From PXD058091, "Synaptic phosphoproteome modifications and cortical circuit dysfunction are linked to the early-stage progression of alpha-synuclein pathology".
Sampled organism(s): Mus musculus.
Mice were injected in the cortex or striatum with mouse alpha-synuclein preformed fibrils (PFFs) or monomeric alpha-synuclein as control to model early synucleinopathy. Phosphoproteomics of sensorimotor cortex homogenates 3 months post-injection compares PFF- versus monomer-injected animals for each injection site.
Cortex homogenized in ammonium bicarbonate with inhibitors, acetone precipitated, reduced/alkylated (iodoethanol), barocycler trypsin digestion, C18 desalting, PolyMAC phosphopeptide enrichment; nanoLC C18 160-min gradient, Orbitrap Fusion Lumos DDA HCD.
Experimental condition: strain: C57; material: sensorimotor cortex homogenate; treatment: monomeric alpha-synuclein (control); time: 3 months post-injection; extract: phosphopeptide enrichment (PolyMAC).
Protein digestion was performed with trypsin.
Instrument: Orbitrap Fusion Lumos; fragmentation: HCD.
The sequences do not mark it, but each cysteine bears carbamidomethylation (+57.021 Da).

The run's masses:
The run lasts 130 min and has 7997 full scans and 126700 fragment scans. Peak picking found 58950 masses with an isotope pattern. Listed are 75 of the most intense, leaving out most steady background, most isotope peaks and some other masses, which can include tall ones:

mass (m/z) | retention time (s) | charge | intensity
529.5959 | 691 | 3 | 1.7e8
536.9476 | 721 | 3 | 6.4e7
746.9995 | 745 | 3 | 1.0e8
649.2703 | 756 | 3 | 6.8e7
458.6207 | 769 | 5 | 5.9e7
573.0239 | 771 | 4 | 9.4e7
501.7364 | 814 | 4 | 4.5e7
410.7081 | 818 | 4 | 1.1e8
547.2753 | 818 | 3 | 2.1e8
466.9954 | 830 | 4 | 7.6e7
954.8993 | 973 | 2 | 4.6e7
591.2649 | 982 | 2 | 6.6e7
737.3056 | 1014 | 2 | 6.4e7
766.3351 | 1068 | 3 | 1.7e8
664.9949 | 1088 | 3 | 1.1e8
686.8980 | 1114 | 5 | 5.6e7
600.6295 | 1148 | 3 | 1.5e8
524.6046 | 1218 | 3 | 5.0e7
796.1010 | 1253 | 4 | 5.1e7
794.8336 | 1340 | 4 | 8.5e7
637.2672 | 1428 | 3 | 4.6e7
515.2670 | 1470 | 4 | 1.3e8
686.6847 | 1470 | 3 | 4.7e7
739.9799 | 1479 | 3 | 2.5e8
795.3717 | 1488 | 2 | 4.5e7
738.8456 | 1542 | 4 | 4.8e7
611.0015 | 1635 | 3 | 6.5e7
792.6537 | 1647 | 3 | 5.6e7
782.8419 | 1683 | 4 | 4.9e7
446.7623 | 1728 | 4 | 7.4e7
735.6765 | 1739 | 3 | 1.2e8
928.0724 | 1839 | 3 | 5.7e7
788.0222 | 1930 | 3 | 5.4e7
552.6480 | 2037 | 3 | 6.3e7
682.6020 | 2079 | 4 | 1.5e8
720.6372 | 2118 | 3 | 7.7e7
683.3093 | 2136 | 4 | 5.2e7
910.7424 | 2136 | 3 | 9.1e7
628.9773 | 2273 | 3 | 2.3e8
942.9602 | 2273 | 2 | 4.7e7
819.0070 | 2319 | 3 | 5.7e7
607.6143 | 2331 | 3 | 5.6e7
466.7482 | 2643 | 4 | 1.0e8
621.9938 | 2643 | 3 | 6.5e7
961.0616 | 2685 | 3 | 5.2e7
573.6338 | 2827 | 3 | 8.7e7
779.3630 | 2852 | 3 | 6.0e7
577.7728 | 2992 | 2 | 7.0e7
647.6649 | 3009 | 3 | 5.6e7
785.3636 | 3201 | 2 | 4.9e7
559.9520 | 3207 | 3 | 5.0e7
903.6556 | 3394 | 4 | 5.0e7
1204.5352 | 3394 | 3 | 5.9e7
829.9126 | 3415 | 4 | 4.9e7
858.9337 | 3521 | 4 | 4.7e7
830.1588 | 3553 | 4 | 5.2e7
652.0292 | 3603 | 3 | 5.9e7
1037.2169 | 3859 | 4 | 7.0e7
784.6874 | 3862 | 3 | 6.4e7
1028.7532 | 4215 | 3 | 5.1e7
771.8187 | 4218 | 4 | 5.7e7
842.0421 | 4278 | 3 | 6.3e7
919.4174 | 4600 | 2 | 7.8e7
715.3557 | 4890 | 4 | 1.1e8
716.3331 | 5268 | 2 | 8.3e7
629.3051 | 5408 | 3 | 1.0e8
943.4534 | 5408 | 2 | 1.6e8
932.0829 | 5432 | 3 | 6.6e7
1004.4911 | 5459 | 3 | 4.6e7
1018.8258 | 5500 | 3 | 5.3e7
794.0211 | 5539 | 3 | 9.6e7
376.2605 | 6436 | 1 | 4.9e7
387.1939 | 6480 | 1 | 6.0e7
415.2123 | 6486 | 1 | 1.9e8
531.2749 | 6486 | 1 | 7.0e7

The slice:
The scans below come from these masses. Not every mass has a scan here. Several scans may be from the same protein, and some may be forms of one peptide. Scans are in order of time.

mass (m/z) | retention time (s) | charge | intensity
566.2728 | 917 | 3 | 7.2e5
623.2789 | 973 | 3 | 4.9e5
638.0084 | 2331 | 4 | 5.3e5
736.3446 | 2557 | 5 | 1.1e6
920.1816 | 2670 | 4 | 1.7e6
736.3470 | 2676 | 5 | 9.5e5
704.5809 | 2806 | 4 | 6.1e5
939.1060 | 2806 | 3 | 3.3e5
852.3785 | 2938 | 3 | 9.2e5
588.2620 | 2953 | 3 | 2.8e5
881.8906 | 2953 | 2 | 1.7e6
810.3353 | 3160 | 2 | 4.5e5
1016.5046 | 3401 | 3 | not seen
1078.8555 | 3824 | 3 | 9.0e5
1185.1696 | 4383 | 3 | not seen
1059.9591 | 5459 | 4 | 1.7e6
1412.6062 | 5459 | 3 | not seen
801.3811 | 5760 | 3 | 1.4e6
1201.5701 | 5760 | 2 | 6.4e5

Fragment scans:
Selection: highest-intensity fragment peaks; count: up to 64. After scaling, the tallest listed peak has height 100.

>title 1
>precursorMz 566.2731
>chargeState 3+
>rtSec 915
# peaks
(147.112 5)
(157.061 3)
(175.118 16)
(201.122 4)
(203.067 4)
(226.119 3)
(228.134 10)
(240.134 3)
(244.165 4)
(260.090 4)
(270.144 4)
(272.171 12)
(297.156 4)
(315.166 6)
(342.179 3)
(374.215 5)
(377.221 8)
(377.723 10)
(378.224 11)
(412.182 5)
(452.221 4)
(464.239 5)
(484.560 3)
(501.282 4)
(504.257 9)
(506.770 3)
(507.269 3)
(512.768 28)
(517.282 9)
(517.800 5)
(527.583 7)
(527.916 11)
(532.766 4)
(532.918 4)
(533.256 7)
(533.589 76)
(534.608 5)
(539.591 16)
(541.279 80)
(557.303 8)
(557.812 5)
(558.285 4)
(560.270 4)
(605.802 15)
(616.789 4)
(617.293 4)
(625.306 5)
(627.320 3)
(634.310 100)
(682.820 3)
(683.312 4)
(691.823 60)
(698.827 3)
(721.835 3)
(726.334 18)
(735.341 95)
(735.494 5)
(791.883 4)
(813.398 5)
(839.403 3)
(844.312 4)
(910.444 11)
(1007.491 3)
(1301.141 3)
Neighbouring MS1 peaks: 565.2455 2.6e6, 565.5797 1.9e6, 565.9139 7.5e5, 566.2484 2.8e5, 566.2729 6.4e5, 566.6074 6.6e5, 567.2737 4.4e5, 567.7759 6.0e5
Fragment matches:
175.12 y1 +R
374.22 y3 +AQ
464.24 y9^2
512.77 y10^2 +P
541.28 y11^2 +G
605.80 y12^2 +E
634.31 y13^2 +G
691.82 y14^2 +D
735.34 y15^2 +S
791.88 y16^2 +L
228.13 b3 +GGL
315.17 b4 +S
813.40 y8-NH3
910.44 y9-NH3
504.26 y10-NH3^2
532.77 y11-NH3^2
625.31 y13-H2O^2
682.82 y14-H2O^2
683.31 y14-NH3^2
726.33 y15-H2O^2
297.16 b4-H2O
412.18 b5-H2O
201.12 LS internal
203.07 SD internal
Interpretation: GGLSDGEGPPGGRGEAQR
Est. probability: 99%
Next best: none
From: Synaptic vesicle glycoprotein 2A (Sv2a, Q9JIS5)

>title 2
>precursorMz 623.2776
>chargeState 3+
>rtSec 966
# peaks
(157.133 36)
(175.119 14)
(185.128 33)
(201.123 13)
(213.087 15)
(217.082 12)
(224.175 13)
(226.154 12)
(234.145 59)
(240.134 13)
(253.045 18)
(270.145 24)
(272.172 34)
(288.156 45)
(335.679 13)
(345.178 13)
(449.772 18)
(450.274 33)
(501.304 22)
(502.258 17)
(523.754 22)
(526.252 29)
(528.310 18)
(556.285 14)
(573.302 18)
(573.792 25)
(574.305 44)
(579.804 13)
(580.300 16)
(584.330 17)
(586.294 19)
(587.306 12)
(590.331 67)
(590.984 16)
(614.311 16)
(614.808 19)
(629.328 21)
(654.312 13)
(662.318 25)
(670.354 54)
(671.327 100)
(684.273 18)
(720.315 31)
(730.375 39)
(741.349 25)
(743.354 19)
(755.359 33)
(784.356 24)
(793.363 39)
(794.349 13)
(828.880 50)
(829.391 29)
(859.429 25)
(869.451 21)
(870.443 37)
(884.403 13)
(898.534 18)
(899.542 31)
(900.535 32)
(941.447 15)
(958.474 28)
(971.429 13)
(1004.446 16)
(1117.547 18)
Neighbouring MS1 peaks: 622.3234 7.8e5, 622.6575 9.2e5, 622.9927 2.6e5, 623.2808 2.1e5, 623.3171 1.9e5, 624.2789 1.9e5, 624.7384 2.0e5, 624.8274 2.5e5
Fragment matches:
234.15 y2 +SK
720.32 y14^2
185.13 b2 +IA
526.25 b5 +EDP
884.40 b8 +SRD
941.45 b9 +G
829.39 y9-H3PO4
671.33 y14-H3PO4^2
793.36 y16-H3PO4^2
828.88 y17-H3PO4^2
157.13 a2
Interpretation: IAEDPSRDGPS[+79.9663]PTSGSSK
Est. probability: 30%
Next best: IAEDPSRDGPSPTSGS[+79.9663]SK 25%; IAEDPSRDGPSPTS[+79.9663]GSSK 15%; IAEDPSRDGPSPT[+79.9663]SGSSK 10%
The site of the modification is ambiguous.
From: Ryanodine receptor 2 (Ryr2, E9Q401)

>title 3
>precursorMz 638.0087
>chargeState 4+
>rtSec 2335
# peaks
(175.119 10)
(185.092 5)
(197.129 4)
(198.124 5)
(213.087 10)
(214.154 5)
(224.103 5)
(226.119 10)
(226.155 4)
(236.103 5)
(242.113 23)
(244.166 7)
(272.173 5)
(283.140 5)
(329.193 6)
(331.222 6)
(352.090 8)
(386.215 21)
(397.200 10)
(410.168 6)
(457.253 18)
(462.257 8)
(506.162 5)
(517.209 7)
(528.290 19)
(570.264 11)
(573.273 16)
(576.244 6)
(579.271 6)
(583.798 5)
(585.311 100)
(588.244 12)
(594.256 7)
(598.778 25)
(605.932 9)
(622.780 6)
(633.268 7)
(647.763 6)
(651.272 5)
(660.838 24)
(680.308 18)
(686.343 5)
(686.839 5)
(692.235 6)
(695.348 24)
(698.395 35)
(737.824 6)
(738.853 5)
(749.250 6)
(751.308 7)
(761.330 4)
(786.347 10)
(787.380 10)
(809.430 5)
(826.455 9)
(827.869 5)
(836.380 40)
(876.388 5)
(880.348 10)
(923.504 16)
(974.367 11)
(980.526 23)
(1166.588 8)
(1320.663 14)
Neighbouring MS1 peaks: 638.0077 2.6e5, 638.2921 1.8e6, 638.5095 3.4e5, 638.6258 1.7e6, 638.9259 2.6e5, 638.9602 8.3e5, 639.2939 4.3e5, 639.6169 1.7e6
Fragment matches:
175.12 y1 +R
331.22 y2 +R
397.20 y6^2
647.76 y11^2
517.21 b4
588.24 b5 +A
751.31 b6 +Y
880.35 b7 +E
570.26 y10-H3PO4^2
598.78 y11-H3PO4^2
680.31 y12-H3PO4^2
737.82 y13-H3PO4^2
786.35 y14-H3PO4^2
Interpretation: SYHEAYEPDYGGGYS[+79.9663]PSYDRR
Est. probability: 95%
Next best: none
From: Tight junction protein 2 (Tjp2, Q9Z0U1)

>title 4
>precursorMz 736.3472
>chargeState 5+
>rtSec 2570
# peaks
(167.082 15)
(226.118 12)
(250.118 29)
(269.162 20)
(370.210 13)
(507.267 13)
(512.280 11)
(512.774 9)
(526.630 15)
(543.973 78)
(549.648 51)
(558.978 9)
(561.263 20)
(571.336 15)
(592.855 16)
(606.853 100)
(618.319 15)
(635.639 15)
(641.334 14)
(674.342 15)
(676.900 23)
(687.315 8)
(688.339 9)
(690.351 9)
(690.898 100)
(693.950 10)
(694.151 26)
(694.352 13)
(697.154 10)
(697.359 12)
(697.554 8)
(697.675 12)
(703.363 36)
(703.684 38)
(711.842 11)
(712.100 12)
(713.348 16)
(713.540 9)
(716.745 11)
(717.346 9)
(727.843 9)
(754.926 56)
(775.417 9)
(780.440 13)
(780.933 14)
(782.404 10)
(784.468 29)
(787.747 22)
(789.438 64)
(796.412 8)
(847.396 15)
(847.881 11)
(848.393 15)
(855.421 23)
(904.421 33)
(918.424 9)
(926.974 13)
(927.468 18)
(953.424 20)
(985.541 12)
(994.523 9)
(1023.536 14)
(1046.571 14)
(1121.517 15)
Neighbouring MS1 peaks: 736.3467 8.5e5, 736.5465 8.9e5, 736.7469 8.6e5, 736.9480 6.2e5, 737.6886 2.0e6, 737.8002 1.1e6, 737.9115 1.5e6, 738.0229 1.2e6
Fragment matches:
269.16 y2 +HI
507.27 y4 +HT
1121.52 y10
561.26 y10^2
370.21 b4
571.34 b11^2
606.85 b12^2 +A
690.90 b14^2 +PA
754.93 b15^2 +Q
1023.54 y10-H3PO4
904.42 y17-H3PO4^2
789.44 b16-H3PO4^2
926.97 b18-NH3^2
716.75 parent-H3PO4^5
927.47 b18-NH3^2 iso1
Interpretation: AQGIRPRPPPAAPAQS[+79.9663]PPQS[+79.9663]PAHSPPGS[+79.9663]PVHTHI
Est. probability: 55%
Next best: AQGIRPRPPPAAPAQS[+79.9663]PPQSPAHS[+79.9663]PPGS[+79.9663]PVHTHI 35%
The site of the modification is ambiguous.
From: Copine-5 (Cpne5, Q8JZW4)

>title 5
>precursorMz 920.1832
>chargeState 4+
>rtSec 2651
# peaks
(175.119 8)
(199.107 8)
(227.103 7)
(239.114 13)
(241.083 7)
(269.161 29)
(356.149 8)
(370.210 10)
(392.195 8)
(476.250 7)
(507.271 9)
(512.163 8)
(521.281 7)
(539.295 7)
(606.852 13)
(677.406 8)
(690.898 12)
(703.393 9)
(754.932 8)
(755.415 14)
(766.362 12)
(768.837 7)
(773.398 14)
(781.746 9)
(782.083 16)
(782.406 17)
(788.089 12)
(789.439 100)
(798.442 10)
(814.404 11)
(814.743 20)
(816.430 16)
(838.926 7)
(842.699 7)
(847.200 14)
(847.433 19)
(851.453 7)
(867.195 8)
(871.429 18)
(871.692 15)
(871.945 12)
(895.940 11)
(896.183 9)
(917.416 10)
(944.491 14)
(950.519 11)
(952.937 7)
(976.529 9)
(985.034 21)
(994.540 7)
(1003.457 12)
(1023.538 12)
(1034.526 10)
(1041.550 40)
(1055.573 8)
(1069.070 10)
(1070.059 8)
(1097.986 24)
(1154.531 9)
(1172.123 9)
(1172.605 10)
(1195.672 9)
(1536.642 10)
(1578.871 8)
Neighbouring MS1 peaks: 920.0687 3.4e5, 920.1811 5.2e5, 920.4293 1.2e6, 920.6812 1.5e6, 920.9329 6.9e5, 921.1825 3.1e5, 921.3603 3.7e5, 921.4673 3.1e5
Fragment matches:
269.16 y2 +HI
507.27 y4 +HT
703.39 y6 +PV
847.43 y8 +GS
944.49 y9 +P
1041.55 y10 +P
521.28 y10^2
370.21 b4
606.85 b12^2
690.90 b14^2 +PA
754.93 b15^2 +Q
1023.54 y10-H2O
952.94 y18-H3PO4^2
239.11 b3-H2O
1195.67 b12-NH3
789.44 b16-H3PO4^2
950.52 b19-H3PO4^2
Interpretation: AQGIRPRPPPAAPAQS[+79.9663]PPQS[+79.9663]PAHS[+79.9663]PPGSPVHTHI
Est. probability: 85%
Next best: none
From: Copine-5 (Cpne5, Q8JZW4)

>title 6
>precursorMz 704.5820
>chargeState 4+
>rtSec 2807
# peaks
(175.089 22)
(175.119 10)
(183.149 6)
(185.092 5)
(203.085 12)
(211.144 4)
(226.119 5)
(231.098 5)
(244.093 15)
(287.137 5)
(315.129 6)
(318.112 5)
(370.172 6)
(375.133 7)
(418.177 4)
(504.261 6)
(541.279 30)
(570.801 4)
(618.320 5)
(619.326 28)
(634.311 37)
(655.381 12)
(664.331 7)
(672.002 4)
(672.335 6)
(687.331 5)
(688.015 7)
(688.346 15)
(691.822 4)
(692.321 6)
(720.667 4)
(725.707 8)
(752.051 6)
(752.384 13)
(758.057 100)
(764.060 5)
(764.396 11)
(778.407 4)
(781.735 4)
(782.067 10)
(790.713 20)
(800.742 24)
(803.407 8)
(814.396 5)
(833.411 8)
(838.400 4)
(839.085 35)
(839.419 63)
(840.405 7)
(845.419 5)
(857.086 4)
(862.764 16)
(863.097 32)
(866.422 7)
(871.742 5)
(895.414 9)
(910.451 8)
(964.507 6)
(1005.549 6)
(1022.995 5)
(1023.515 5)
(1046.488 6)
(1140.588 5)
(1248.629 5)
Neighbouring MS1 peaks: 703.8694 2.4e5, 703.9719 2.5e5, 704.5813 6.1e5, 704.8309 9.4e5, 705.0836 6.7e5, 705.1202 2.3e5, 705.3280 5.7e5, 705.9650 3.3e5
Relative to scan 1, the neutral mass is about 1118.50 Da heavier. Recurring here: that scan's y1, y11^2, y13^2 and y14^2.
Fragment matches:
175.12 y1 +R
541.28 y11^2
634.31 y13^2 +GE
691.82 y14^2 +D
720.67 y22^3
790.71 y24^3 +PL
814.40 y25^3 +A
871.74 y27^3 +DG
895.41 y28^3 +A
203.09 b2 +MA
318.11 b3 +D
375.13 b4 +G
910.45 y9-NH3
175.09 a2
226.12 GAP internal
244.09 ADG internal
315.13 ADGA internal
692.32 y14^2 iso1
Interpretation: MADGAPLAGVRGGLS[+79.9663]DGEGPPGGRGEAQR
Est. probability: 90%
Next best: none
From: Synaptic vesicle glycoprotein 2A (Sv2a, Q9JIS5)

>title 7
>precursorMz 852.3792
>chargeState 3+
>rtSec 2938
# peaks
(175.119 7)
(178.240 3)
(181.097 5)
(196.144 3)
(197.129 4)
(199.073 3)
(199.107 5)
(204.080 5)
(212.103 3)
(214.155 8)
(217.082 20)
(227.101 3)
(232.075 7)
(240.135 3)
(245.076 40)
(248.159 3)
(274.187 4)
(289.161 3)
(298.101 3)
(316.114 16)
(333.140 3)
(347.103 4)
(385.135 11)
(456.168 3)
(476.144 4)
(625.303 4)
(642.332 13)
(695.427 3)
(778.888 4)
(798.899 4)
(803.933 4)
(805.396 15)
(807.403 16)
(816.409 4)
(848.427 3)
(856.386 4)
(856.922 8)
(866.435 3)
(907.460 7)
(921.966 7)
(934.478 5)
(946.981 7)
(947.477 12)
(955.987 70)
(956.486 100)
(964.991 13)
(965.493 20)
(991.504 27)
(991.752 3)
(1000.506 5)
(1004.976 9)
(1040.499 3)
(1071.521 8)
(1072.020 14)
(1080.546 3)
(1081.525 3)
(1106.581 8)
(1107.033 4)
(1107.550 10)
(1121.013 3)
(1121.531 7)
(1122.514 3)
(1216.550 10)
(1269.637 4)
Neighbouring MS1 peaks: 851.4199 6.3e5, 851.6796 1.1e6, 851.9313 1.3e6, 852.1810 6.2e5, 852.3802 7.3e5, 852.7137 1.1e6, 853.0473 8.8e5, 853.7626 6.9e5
Fragment matches:
175.12 y1 +R
289.16 y2 +N
642.33 y5 +PQQ
805.40 y6 +Y
856.39 y14^2
1004.98 y17^2 +PTV
1040.50 y18^2 +A
245.08 b2 +DE
316.11 b3 +A
476.14 b4 +C
625.30 y5-NH3
1216.55 y10-H3PO4
778.89 y13-H3PO4^2
807.40 y14-H3PO4^2
907.46 y16-H3PO4^2
955.99 y17-H3PO4^2
991.50 y18-H3PO4^2
1071.52 y19-H3PO4^2
1107.03 y20-H3PO4^2
298.10 b3-H2O
217.08 a2
181.10 PT-H2O internal
199.11 PT internal
204.08 AC-CO internal
232.08 AC internal
956.49 y17-H3PO4^2 iso1
1072.02 y19-H3PO4^2 iso1
Interpretation: DEACAPTVGALRPCAT[+79.9663]YPQQNR
Est. probability: 99%
Next best: none
From: OTU domain-containing protein 7A (Otud7a, Q8R554)

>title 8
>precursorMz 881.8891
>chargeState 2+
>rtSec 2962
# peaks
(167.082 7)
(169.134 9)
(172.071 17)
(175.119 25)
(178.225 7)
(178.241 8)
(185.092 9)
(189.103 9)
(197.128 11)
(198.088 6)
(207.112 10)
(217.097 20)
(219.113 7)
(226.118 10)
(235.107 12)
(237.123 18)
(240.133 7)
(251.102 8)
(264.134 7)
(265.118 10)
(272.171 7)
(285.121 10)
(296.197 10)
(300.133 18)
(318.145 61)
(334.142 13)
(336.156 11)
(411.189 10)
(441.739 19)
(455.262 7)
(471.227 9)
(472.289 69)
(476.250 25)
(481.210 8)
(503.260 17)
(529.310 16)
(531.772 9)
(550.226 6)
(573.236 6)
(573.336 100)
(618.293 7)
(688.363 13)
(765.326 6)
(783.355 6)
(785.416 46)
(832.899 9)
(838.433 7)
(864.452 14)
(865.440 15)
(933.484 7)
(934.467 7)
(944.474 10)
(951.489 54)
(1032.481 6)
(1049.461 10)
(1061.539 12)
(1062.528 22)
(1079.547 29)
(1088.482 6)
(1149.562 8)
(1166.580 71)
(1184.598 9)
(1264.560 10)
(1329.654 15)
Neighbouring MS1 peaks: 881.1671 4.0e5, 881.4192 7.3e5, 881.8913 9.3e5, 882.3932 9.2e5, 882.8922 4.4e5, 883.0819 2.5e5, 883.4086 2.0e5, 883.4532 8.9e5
Fragment matches:
175.12 y1 +R
472.29 y4 +PSL
573.34 y5 +T
688.36 y6 +D
785.42 y7 +P
441.74 y8^2 +P
1049.46 y9 +S[+79.9663]
1264.56 y11 +SQ
235.11 b2 +FS
336.16 b3 +T
455.26 y4-NH3
864.45 y8-H2O
865.44 y8-NH3
951.49 y9-H3PO4
476.25 y9-H3PO4^2
1079.55 y10-H3PO4
1166.58 y11-H3PO4
1329.65 y12-H3PO4
217.10 b2-H2O
318.15 b3-H2O
481.21 b4-H2O
207.11 a2
832.90 parent-H3PO4^2
167.08 PS-H2O internal
185.09 PS internal
237.12 TY-CO internal
251.10 YS internal
265.12 TY internal
411.19 PPDT internal
Interpretation: FSTYSQS[+79.9663]PPDTPSLR
Est. probability: 99%
Next best: none
From: Rho family-interacting cell polarization regulator 1 (Ripor1, Q68FE6)

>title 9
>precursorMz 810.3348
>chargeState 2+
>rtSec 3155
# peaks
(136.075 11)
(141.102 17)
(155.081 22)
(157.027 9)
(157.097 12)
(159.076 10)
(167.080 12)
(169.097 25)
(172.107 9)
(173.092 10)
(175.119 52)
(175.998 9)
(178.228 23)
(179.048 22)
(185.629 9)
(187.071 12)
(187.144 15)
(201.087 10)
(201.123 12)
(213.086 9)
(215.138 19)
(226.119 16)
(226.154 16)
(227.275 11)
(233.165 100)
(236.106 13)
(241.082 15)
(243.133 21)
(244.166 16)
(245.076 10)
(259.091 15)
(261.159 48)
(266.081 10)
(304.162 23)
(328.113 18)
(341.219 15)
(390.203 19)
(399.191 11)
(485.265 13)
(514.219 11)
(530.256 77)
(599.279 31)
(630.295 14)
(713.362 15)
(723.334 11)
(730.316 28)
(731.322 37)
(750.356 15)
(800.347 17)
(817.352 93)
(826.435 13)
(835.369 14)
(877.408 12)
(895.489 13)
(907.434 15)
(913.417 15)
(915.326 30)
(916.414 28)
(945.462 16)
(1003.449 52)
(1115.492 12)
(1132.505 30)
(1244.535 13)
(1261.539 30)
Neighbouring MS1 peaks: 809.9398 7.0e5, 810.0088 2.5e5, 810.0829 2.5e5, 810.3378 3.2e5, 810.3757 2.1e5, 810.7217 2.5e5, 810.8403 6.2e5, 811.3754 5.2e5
Fragment matches:
175.12 y1 +R
304.16 y2 +E
530.26 y4 +PE
915.33 y7 +SMS[+79.9663]
261.16 b2 +FL
390.20 b3 +E
599.28 y5-H3PO4
730.32 y6-H3PO4
817.35 y7-H3PO4
916.41 y8-H3PO4
1003.45 y9-H3PO4
1261.54 y11-H3PO4
233.17 a2
215.14 LE-CO internal
241.08 EE-H2O internal
243.13 LE internal
259.09 EE internal
Interpretation: FLEESVSMS[+79.9663]PEER
Est. probability: 99%
Next best: none
From: Ubiquitin carboxyl-terminal hydrolase isozyme L3 (Uchl3, Q9JKB1) (or a close relative)

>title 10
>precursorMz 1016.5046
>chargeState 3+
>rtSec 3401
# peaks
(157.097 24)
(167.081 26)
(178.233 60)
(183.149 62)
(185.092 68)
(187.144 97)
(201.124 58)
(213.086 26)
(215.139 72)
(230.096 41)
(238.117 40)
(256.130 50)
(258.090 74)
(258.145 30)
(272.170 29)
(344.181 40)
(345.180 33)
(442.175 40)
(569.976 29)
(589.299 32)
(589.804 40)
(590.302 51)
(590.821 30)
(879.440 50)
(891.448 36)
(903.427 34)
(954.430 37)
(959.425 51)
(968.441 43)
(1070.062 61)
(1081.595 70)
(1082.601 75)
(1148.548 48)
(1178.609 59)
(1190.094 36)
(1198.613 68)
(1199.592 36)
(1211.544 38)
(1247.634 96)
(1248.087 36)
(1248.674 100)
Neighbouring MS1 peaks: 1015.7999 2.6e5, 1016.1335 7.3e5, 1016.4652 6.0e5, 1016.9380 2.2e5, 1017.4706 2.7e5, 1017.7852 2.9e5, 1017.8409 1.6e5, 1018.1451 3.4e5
Fragment matches: none made
Interpretation: unidentified

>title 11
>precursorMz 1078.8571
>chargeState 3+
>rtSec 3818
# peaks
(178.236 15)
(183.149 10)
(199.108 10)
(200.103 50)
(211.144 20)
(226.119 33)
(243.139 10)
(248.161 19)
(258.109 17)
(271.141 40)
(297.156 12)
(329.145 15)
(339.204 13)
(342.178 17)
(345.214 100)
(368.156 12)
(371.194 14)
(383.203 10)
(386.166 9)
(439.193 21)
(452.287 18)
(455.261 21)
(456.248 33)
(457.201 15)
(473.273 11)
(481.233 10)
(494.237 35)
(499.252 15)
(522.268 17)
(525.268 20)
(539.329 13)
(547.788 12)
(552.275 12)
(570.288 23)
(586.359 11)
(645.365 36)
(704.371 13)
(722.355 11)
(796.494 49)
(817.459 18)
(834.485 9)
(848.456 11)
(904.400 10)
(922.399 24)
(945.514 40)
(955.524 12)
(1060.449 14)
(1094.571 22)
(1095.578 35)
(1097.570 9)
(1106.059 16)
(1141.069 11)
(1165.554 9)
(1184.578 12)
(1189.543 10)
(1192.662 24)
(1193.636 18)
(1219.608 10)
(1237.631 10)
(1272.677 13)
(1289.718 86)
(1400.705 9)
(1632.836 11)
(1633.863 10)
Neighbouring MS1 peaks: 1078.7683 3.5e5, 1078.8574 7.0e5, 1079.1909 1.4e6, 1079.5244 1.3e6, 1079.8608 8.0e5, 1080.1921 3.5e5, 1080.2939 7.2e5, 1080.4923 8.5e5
Fragment matches:
248.16 y2 +TK
345.21 y3 +P
473.27 y4 +Q
586.36 y5 +L
796.49 y7 +PL
1192.66 y12
1289.72 y13 +P
645.37 y13^2
1106.06 y22^2
200.10 b3 +GAA
271.14 b4 +A
342.18 b5 +A
457.20 b6 +D
570.29 b7 +L
455.26 y4-H2O
456.25 y4-NH3
439.19 b6-H2O
552.28 b7-H2O
183.15 PL-CO internal
199.11 PT internal
211.14 PL internal
226.12 QP internal
258.11 AAD internal
329.15 AAAD internal
339.20 QPL internal
371.19 AADL internal
452.29 QPLL internal
494.24 PPGGGQ internal
Interpretation: GAAAADLLSSS[+79.9663]PESQHGGTQPPGGGQPLLQPTK
Est. probability: 55%
Next best: GAAAADLLS[+79.9663]SSPESQHGGTQPPGGGQPLLQPTK 20%; GAAAADLLSS[+79.9663]SPESQHGGTQPPGGGQPLLQPTK 15%
The site of the modification is ambiguous.
From: Tyrosine-protein phosphatase non-receptor type 23 (Ptpn23, Q6PB44)

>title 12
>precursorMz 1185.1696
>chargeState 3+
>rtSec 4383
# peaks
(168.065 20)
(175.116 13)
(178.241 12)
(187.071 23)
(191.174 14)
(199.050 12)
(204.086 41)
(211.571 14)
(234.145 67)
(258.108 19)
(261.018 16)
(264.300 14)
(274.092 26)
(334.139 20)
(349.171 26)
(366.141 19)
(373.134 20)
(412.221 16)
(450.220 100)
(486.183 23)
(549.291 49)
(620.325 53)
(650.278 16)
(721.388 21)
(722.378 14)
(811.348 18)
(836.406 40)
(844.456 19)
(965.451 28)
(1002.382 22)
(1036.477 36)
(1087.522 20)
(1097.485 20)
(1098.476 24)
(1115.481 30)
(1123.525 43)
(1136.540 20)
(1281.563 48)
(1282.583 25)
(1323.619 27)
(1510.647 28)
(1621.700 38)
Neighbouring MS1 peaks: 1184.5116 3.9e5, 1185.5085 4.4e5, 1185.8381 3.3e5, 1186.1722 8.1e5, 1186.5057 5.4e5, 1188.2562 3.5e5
Fragment matches:
234.15 y2 +SK
349.17 y3 +D
450.22 y4 +T
549.29 y5 +V
620.33 y6 +A
836.41 y8 +DT
965.45 y9 +E
1036.48 y10 +A
1123.53 y11 +S
1281.56 y13 +GT
1097.49 y22^2
412.22 b4-H2O
1115.48 b11-H3PO4
187.07 GE internal
258.11 GEA internal
334.14 FGE internal
373.13 GEAD internal
Interpretation: LSQTAS[+79.9663]EDSDVFGEADAIQNNGTSAEDTAVTDSK
Est. probability: 30%
Next best: LSQTASEDS[+79.9663]DVFGEADAIQNNGTSAEDTAVTDSK 25%; LS[+79.9663]QTASEDSDVFGEADAIQNNGTSAEDTAVTDSK 25%; LSQT[+79.9663]ASEDSDVFGEADAIQNNGTSAEDTAVTDSK 15%
The site of the modification is ambiguous.
From: Myelin basic protein (Mbp, P04370)

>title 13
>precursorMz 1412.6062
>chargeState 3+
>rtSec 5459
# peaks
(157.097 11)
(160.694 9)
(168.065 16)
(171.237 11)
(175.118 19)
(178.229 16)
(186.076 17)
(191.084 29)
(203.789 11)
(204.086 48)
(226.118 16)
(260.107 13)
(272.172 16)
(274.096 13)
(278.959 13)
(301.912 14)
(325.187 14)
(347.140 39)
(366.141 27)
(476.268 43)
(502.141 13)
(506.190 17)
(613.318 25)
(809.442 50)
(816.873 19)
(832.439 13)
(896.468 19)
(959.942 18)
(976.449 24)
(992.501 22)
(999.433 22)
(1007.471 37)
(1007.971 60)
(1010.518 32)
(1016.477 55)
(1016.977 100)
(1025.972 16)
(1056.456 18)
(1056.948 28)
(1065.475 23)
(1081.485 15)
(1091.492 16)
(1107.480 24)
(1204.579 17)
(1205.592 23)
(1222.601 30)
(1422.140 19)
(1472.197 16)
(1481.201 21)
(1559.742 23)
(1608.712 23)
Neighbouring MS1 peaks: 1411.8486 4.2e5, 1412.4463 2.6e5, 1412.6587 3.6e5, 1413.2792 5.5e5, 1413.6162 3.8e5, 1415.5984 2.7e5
Fragment matches:
175.12 y1 +R
476.27 y4 +GML
613.32 y5 +H
809.44 y7 +PV
896.47 y8 +S
1010.52 y9 +N
1222.60 y11 +PD
816.87 y14^2 +RSS[+79.9663]
1065.48 y19^2
347.14 b3 +SMQ
992.50 y9-H2O
1204.58 y11-H2O
1205.59 y11-NH3
1016.48 y19-H3PO4^2
1056.46 y19-H2O^2
1056.95 y19-NH3^2
1107.48 y20-NH3^2
191.08 a2
157.10 GV internal
260.11 MQ internal
506.19 QFDD internal
1016.98 y19-H3PO4^2 iso1
Interpretation: SMQFDDS[+79.9663]IGVLQANSQGFTPPGMDRSS[+79.9663]PDNSPVHGMLR
Est. probability: 45%
Next best: SMQFDDSIGVLQANSQGFT[+79.9663]PPGMDRSS[+79.9663]PDNSPVHGMLR 15%; SMQFDDSIGVLQANS[+79.9663]QGFTPPGMDRSS[+79.9663]PDNSPVHGMLR 10%; SMQFDDS[+79.9663]IGVLQANSQGFTPPGMDRS[+79.9663]SPDNSPVHGMLR 10%
The site of the modification is ambiguous.
From: Calcium-activated potassium channel subunit alpha-1 (Kcnma1, Q08460), if the peptide is right

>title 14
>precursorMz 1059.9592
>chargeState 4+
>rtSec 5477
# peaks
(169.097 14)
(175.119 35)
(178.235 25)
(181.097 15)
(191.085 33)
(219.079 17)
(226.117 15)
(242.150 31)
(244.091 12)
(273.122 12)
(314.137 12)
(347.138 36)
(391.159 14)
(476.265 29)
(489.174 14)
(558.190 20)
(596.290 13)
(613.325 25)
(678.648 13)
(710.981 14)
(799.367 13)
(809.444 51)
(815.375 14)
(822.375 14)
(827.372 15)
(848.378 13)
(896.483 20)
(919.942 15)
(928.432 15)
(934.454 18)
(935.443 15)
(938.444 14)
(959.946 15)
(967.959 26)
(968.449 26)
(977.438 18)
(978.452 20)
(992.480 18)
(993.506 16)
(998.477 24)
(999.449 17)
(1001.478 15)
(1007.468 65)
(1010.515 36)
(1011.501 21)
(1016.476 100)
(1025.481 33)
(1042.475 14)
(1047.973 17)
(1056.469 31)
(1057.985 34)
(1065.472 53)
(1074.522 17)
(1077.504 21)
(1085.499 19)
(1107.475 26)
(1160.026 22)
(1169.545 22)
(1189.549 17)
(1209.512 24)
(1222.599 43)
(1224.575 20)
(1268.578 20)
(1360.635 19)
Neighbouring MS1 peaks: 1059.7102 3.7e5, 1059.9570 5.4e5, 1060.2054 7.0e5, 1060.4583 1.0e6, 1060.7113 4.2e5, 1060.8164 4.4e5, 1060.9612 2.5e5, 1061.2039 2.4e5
Fragment matches:
175.12 y1 +R
476.27 y4 +GML
613.33 y5 +H
809.44 y7 +PV
896.48 y8 +S
1010.52 y9 +N
1222.60 y11 +PD
1065.47 y19^2
219.08 b2 +SM
347.14 b3 +Q
967.96 y18-H3PO4^2
1016.48 y19-H3PO4^2
1056.47 y19-H2O^2
1107.48 y20-NH3^2
1209.51 y22-NH3^2
191.09 a2
242.15 LQ internal
391.16 QFD internal
Interpretation: SMQFDDS[+79.9663]IGVLQANSQGFTPPGMDRSS[+79.9663]PDNSPVHGMLR via the M+1 peak
Est. probability: 50%
Next best: SMQFDDSIGVLQANS[+79.9663]QGFTPPGMDRSS[+79.9663]PDNSPVHGMLR via the M+1 peak 15%; SMQFDDS[+79.9663]IGVLQANSQGFTPPGMDRS[+79.9663]SPDNSPVHGMLR via the M+1 peak 10%; SMQFDDSIGVLQANSQGFT[+79.9663]PPGMDRSS[+79.9663]PDNSPVHGMLR via the M+1 peak 5%
The site of the modification is ambiguous.
From: Calcium-activated potassium channel subunit alpha-1 (Kcnma1, Q08460)

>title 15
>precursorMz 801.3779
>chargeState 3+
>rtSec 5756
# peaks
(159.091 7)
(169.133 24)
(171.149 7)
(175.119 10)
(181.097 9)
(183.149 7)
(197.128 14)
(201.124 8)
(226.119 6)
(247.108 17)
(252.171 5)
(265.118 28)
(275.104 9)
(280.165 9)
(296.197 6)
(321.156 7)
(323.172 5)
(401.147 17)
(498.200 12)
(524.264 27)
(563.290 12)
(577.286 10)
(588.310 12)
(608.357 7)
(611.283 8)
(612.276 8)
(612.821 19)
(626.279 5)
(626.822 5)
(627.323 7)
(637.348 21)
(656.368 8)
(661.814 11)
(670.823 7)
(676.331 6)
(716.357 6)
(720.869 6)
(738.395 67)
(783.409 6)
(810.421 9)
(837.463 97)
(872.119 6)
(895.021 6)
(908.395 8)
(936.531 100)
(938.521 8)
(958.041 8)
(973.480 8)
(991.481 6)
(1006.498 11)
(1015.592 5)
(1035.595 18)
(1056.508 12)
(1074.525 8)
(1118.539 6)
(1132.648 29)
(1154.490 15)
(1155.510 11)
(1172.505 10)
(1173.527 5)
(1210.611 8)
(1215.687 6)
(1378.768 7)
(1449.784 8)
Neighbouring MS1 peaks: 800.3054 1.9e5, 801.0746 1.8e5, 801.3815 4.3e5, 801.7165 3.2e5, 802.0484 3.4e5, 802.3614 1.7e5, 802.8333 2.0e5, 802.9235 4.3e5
Fragment matches:
175.12 y1 +R
524.26 y3 +WY
637.35 y4 +L
738.40 y5 +T
837.46 y6 +V
936.53 y7 +V
1035.60 y8 +V
1132.65 y9 +P
321.16 y2-NH3
1215.69 y10-H3PO4
1378.77 y11-H3PO4
1449.78 y12-H3PO4
275.10 b2-H2O
908.40 b8-H2O
991.48 b9-H3PO4
1172.51 b10-H3PO4
265.12 a2
169.13 PV-CO internal
197.13 PV internal
201.12 VT internal
296.20 PVV internal
159.09 Imm-W
Interpretation: EYGS[+79.9663]PLKAYT[+79.9663]PVVVTLWYR
Est. probability: 98%
Next best: none
From: Cyclin-dependent kinase 11B (Cdk11b, P24788)

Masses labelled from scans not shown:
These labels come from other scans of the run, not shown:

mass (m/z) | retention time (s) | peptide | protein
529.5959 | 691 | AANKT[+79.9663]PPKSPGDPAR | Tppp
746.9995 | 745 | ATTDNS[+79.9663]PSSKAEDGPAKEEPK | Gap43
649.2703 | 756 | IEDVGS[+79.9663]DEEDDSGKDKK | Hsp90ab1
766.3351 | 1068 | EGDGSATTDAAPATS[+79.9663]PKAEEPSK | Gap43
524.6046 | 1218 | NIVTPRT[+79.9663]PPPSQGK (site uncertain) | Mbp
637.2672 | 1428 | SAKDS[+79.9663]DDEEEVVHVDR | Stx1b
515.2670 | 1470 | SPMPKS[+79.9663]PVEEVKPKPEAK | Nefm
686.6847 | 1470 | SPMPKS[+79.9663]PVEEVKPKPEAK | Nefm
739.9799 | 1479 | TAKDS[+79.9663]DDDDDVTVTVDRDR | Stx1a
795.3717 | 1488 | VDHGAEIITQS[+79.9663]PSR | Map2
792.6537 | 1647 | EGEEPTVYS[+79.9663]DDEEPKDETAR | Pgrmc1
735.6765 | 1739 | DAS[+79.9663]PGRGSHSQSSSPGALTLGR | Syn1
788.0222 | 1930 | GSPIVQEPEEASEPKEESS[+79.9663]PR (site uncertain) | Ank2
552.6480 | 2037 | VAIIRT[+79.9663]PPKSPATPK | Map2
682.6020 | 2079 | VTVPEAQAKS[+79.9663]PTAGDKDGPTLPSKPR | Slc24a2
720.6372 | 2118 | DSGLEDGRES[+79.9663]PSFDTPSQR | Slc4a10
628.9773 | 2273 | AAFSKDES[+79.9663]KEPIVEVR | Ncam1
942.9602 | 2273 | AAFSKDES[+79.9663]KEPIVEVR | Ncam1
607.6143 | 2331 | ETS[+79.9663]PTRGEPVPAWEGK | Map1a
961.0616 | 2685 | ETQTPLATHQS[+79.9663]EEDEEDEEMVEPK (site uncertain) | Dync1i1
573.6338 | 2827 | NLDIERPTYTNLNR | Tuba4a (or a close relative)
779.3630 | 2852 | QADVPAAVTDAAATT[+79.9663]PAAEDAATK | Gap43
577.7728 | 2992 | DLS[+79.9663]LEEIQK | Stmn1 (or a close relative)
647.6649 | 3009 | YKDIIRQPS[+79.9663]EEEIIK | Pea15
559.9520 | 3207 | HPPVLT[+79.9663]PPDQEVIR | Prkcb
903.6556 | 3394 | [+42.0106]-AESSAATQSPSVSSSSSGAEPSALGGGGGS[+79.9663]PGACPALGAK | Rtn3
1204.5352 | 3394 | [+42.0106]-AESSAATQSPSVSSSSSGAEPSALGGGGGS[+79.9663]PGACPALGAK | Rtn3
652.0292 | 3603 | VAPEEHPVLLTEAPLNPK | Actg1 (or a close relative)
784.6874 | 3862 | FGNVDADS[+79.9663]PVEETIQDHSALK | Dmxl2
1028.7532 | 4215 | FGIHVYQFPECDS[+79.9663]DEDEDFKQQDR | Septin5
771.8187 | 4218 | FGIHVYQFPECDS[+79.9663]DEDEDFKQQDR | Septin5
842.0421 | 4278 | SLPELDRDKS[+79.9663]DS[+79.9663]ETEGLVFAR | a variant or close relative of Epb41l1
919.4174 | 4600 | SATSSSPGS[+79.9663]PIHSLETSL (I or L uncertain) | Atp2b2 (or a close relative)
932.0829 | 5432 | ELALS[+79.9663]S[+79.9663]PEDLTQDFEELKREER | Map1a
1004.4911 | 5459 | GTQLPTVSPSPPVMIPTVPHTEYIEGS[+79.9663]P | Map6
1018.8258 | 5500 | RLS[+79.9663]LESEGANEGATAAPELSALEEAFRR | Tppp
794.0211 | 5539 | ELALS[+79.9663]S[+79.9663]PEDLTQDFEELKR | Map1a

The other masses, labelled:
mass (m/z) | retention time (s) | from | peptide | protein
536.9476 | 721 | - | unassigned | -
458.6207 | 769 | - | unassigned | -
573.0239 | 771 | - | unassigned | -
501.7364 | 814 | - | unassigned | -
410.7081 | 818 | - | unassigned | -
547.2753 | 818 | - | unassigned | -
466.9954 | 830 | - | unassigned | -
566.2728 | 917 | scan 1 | GGLSDGEGPPGGRGEAQR | Sv2a
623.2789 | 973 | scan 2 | IAEDPSRDGPS[+79.9663]PTSGSSK (site uncertain) | Ryr2
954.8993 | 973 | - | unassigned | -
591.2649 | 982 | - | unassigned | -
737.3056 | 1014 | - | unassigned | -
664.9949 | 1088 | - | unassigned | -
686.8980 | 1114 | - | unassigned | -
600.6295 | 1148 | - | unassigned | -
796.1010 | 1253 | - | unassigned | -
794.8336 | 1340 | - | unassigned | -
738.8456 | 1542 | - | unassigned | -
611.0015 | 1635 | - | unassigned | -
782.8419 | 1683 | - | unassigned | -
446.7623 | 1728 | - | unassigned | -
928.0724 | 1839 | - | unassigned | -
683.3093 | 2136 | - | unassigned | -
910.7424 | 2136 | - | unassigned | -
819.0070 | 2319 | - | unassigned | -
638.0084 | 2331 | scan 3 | SYHEAYEPDYGGGYS[+79.9663]PSYDRR | Tjp2
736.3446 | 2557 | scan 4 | AQGIRPRPPPAAPAQS[+79.9663]PPQS[+79.9663]PAHSPPGS[+79.9663]PVHTHI (site uncertain) | Cpne5
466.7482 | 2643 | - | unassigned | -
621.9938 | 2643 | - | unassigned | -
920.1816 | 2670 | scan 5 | AQGIRPRPPPAAPAQS[+79.9663]PPQS[+79.9663]PAHS[+79.9663]PPGSPVHTHI | Cpne5
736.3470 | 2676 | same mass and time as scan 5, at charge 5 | AQGIRPRPPPAAPAQS[+79.9663]PPQS[+79.9663]PAHS[+79.9663]PPGSPVHTHI | Cpne5
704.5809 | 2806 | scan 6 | MADGAPLAGVRGGLS[+79.9663]DGEGPPGGRGEAQR | Sv2a
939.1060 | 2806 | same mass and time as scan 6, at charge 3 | MADGAPLAGVRGGLS[+79.9663]DGEGPPGGRGEAQR | Sv2a
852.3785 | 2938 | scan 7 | DEACAPTVGALRPCAT[+79.9663]YPQQNR | Otud7a
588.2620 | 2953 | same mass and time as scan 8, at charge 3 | FSTYSQS[+79.9663]PPDTPSLR | Ripor1
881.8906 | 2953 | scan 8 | FSTYSQS[+79.9663]PPDTPSLR | Ripor1
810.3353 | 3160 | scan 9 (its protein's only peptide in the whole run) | FLEESVSMS[+79.9663]PEER | Uchl3 (or a close relative) (rests on one peptide)
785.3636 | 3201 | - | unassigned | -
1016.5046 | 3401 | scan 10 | unassigned | -
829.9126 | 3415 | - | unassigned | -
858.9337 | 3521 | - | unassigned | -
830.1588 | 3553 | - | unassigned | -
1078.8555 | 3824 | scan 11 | GAAAADLLSSS[+79.9663]PESQHGGTQPPGGGQPLLQPTK (site uncertain) | Ptpn23
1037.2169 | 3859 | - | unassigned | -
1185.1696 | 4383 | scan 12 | LSQTAS[+79.9663]EDSDVFGEADAIQNNGTSAEDTAVTDSK (site uncertain) | Mbp
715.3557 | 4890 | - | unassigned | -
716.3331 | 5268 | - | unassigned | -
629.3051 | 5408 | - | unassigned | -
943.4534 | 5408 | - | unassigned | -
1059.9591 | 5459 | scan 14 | SMQFDDS[+79.9663]IGVLQANSQGFTPPGMDRSS[+79.9663]PDNSPVHGMLR via the M+1 peak (site uncertain) | Kcnma1
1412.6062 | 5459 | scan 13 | SMQFDDS[+79.9663]IGVLQANSQGFTPPGMDRSS[+79.9663]PDNSPVHGMLR (only a guess) | Kcnma1, if the peptide is right
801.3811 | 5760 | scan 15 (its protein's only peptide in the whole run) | EYGS[+79.9663]PLKAYT[+79.9663]PVVVTLWYR | Cdk11b (rests on one peptide)
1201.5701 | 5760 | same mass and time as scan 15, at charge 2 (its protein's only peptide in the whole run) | EYGS[+79.9663]PLKAYT[+79.9663]PVVVTLWYR | Cdk11b (rests on one peptide)
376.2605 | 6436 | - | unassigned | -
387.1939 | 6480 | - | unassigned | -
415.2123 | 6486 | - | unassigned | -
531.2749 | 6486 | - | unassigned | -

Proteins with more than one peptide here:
- Scans 1 and 6: 2 peptides of Synaptic vesicle glycoprotein 2A (Sv2a, Q9JIS5). These scans cover residues 113-141 of its 742 residues.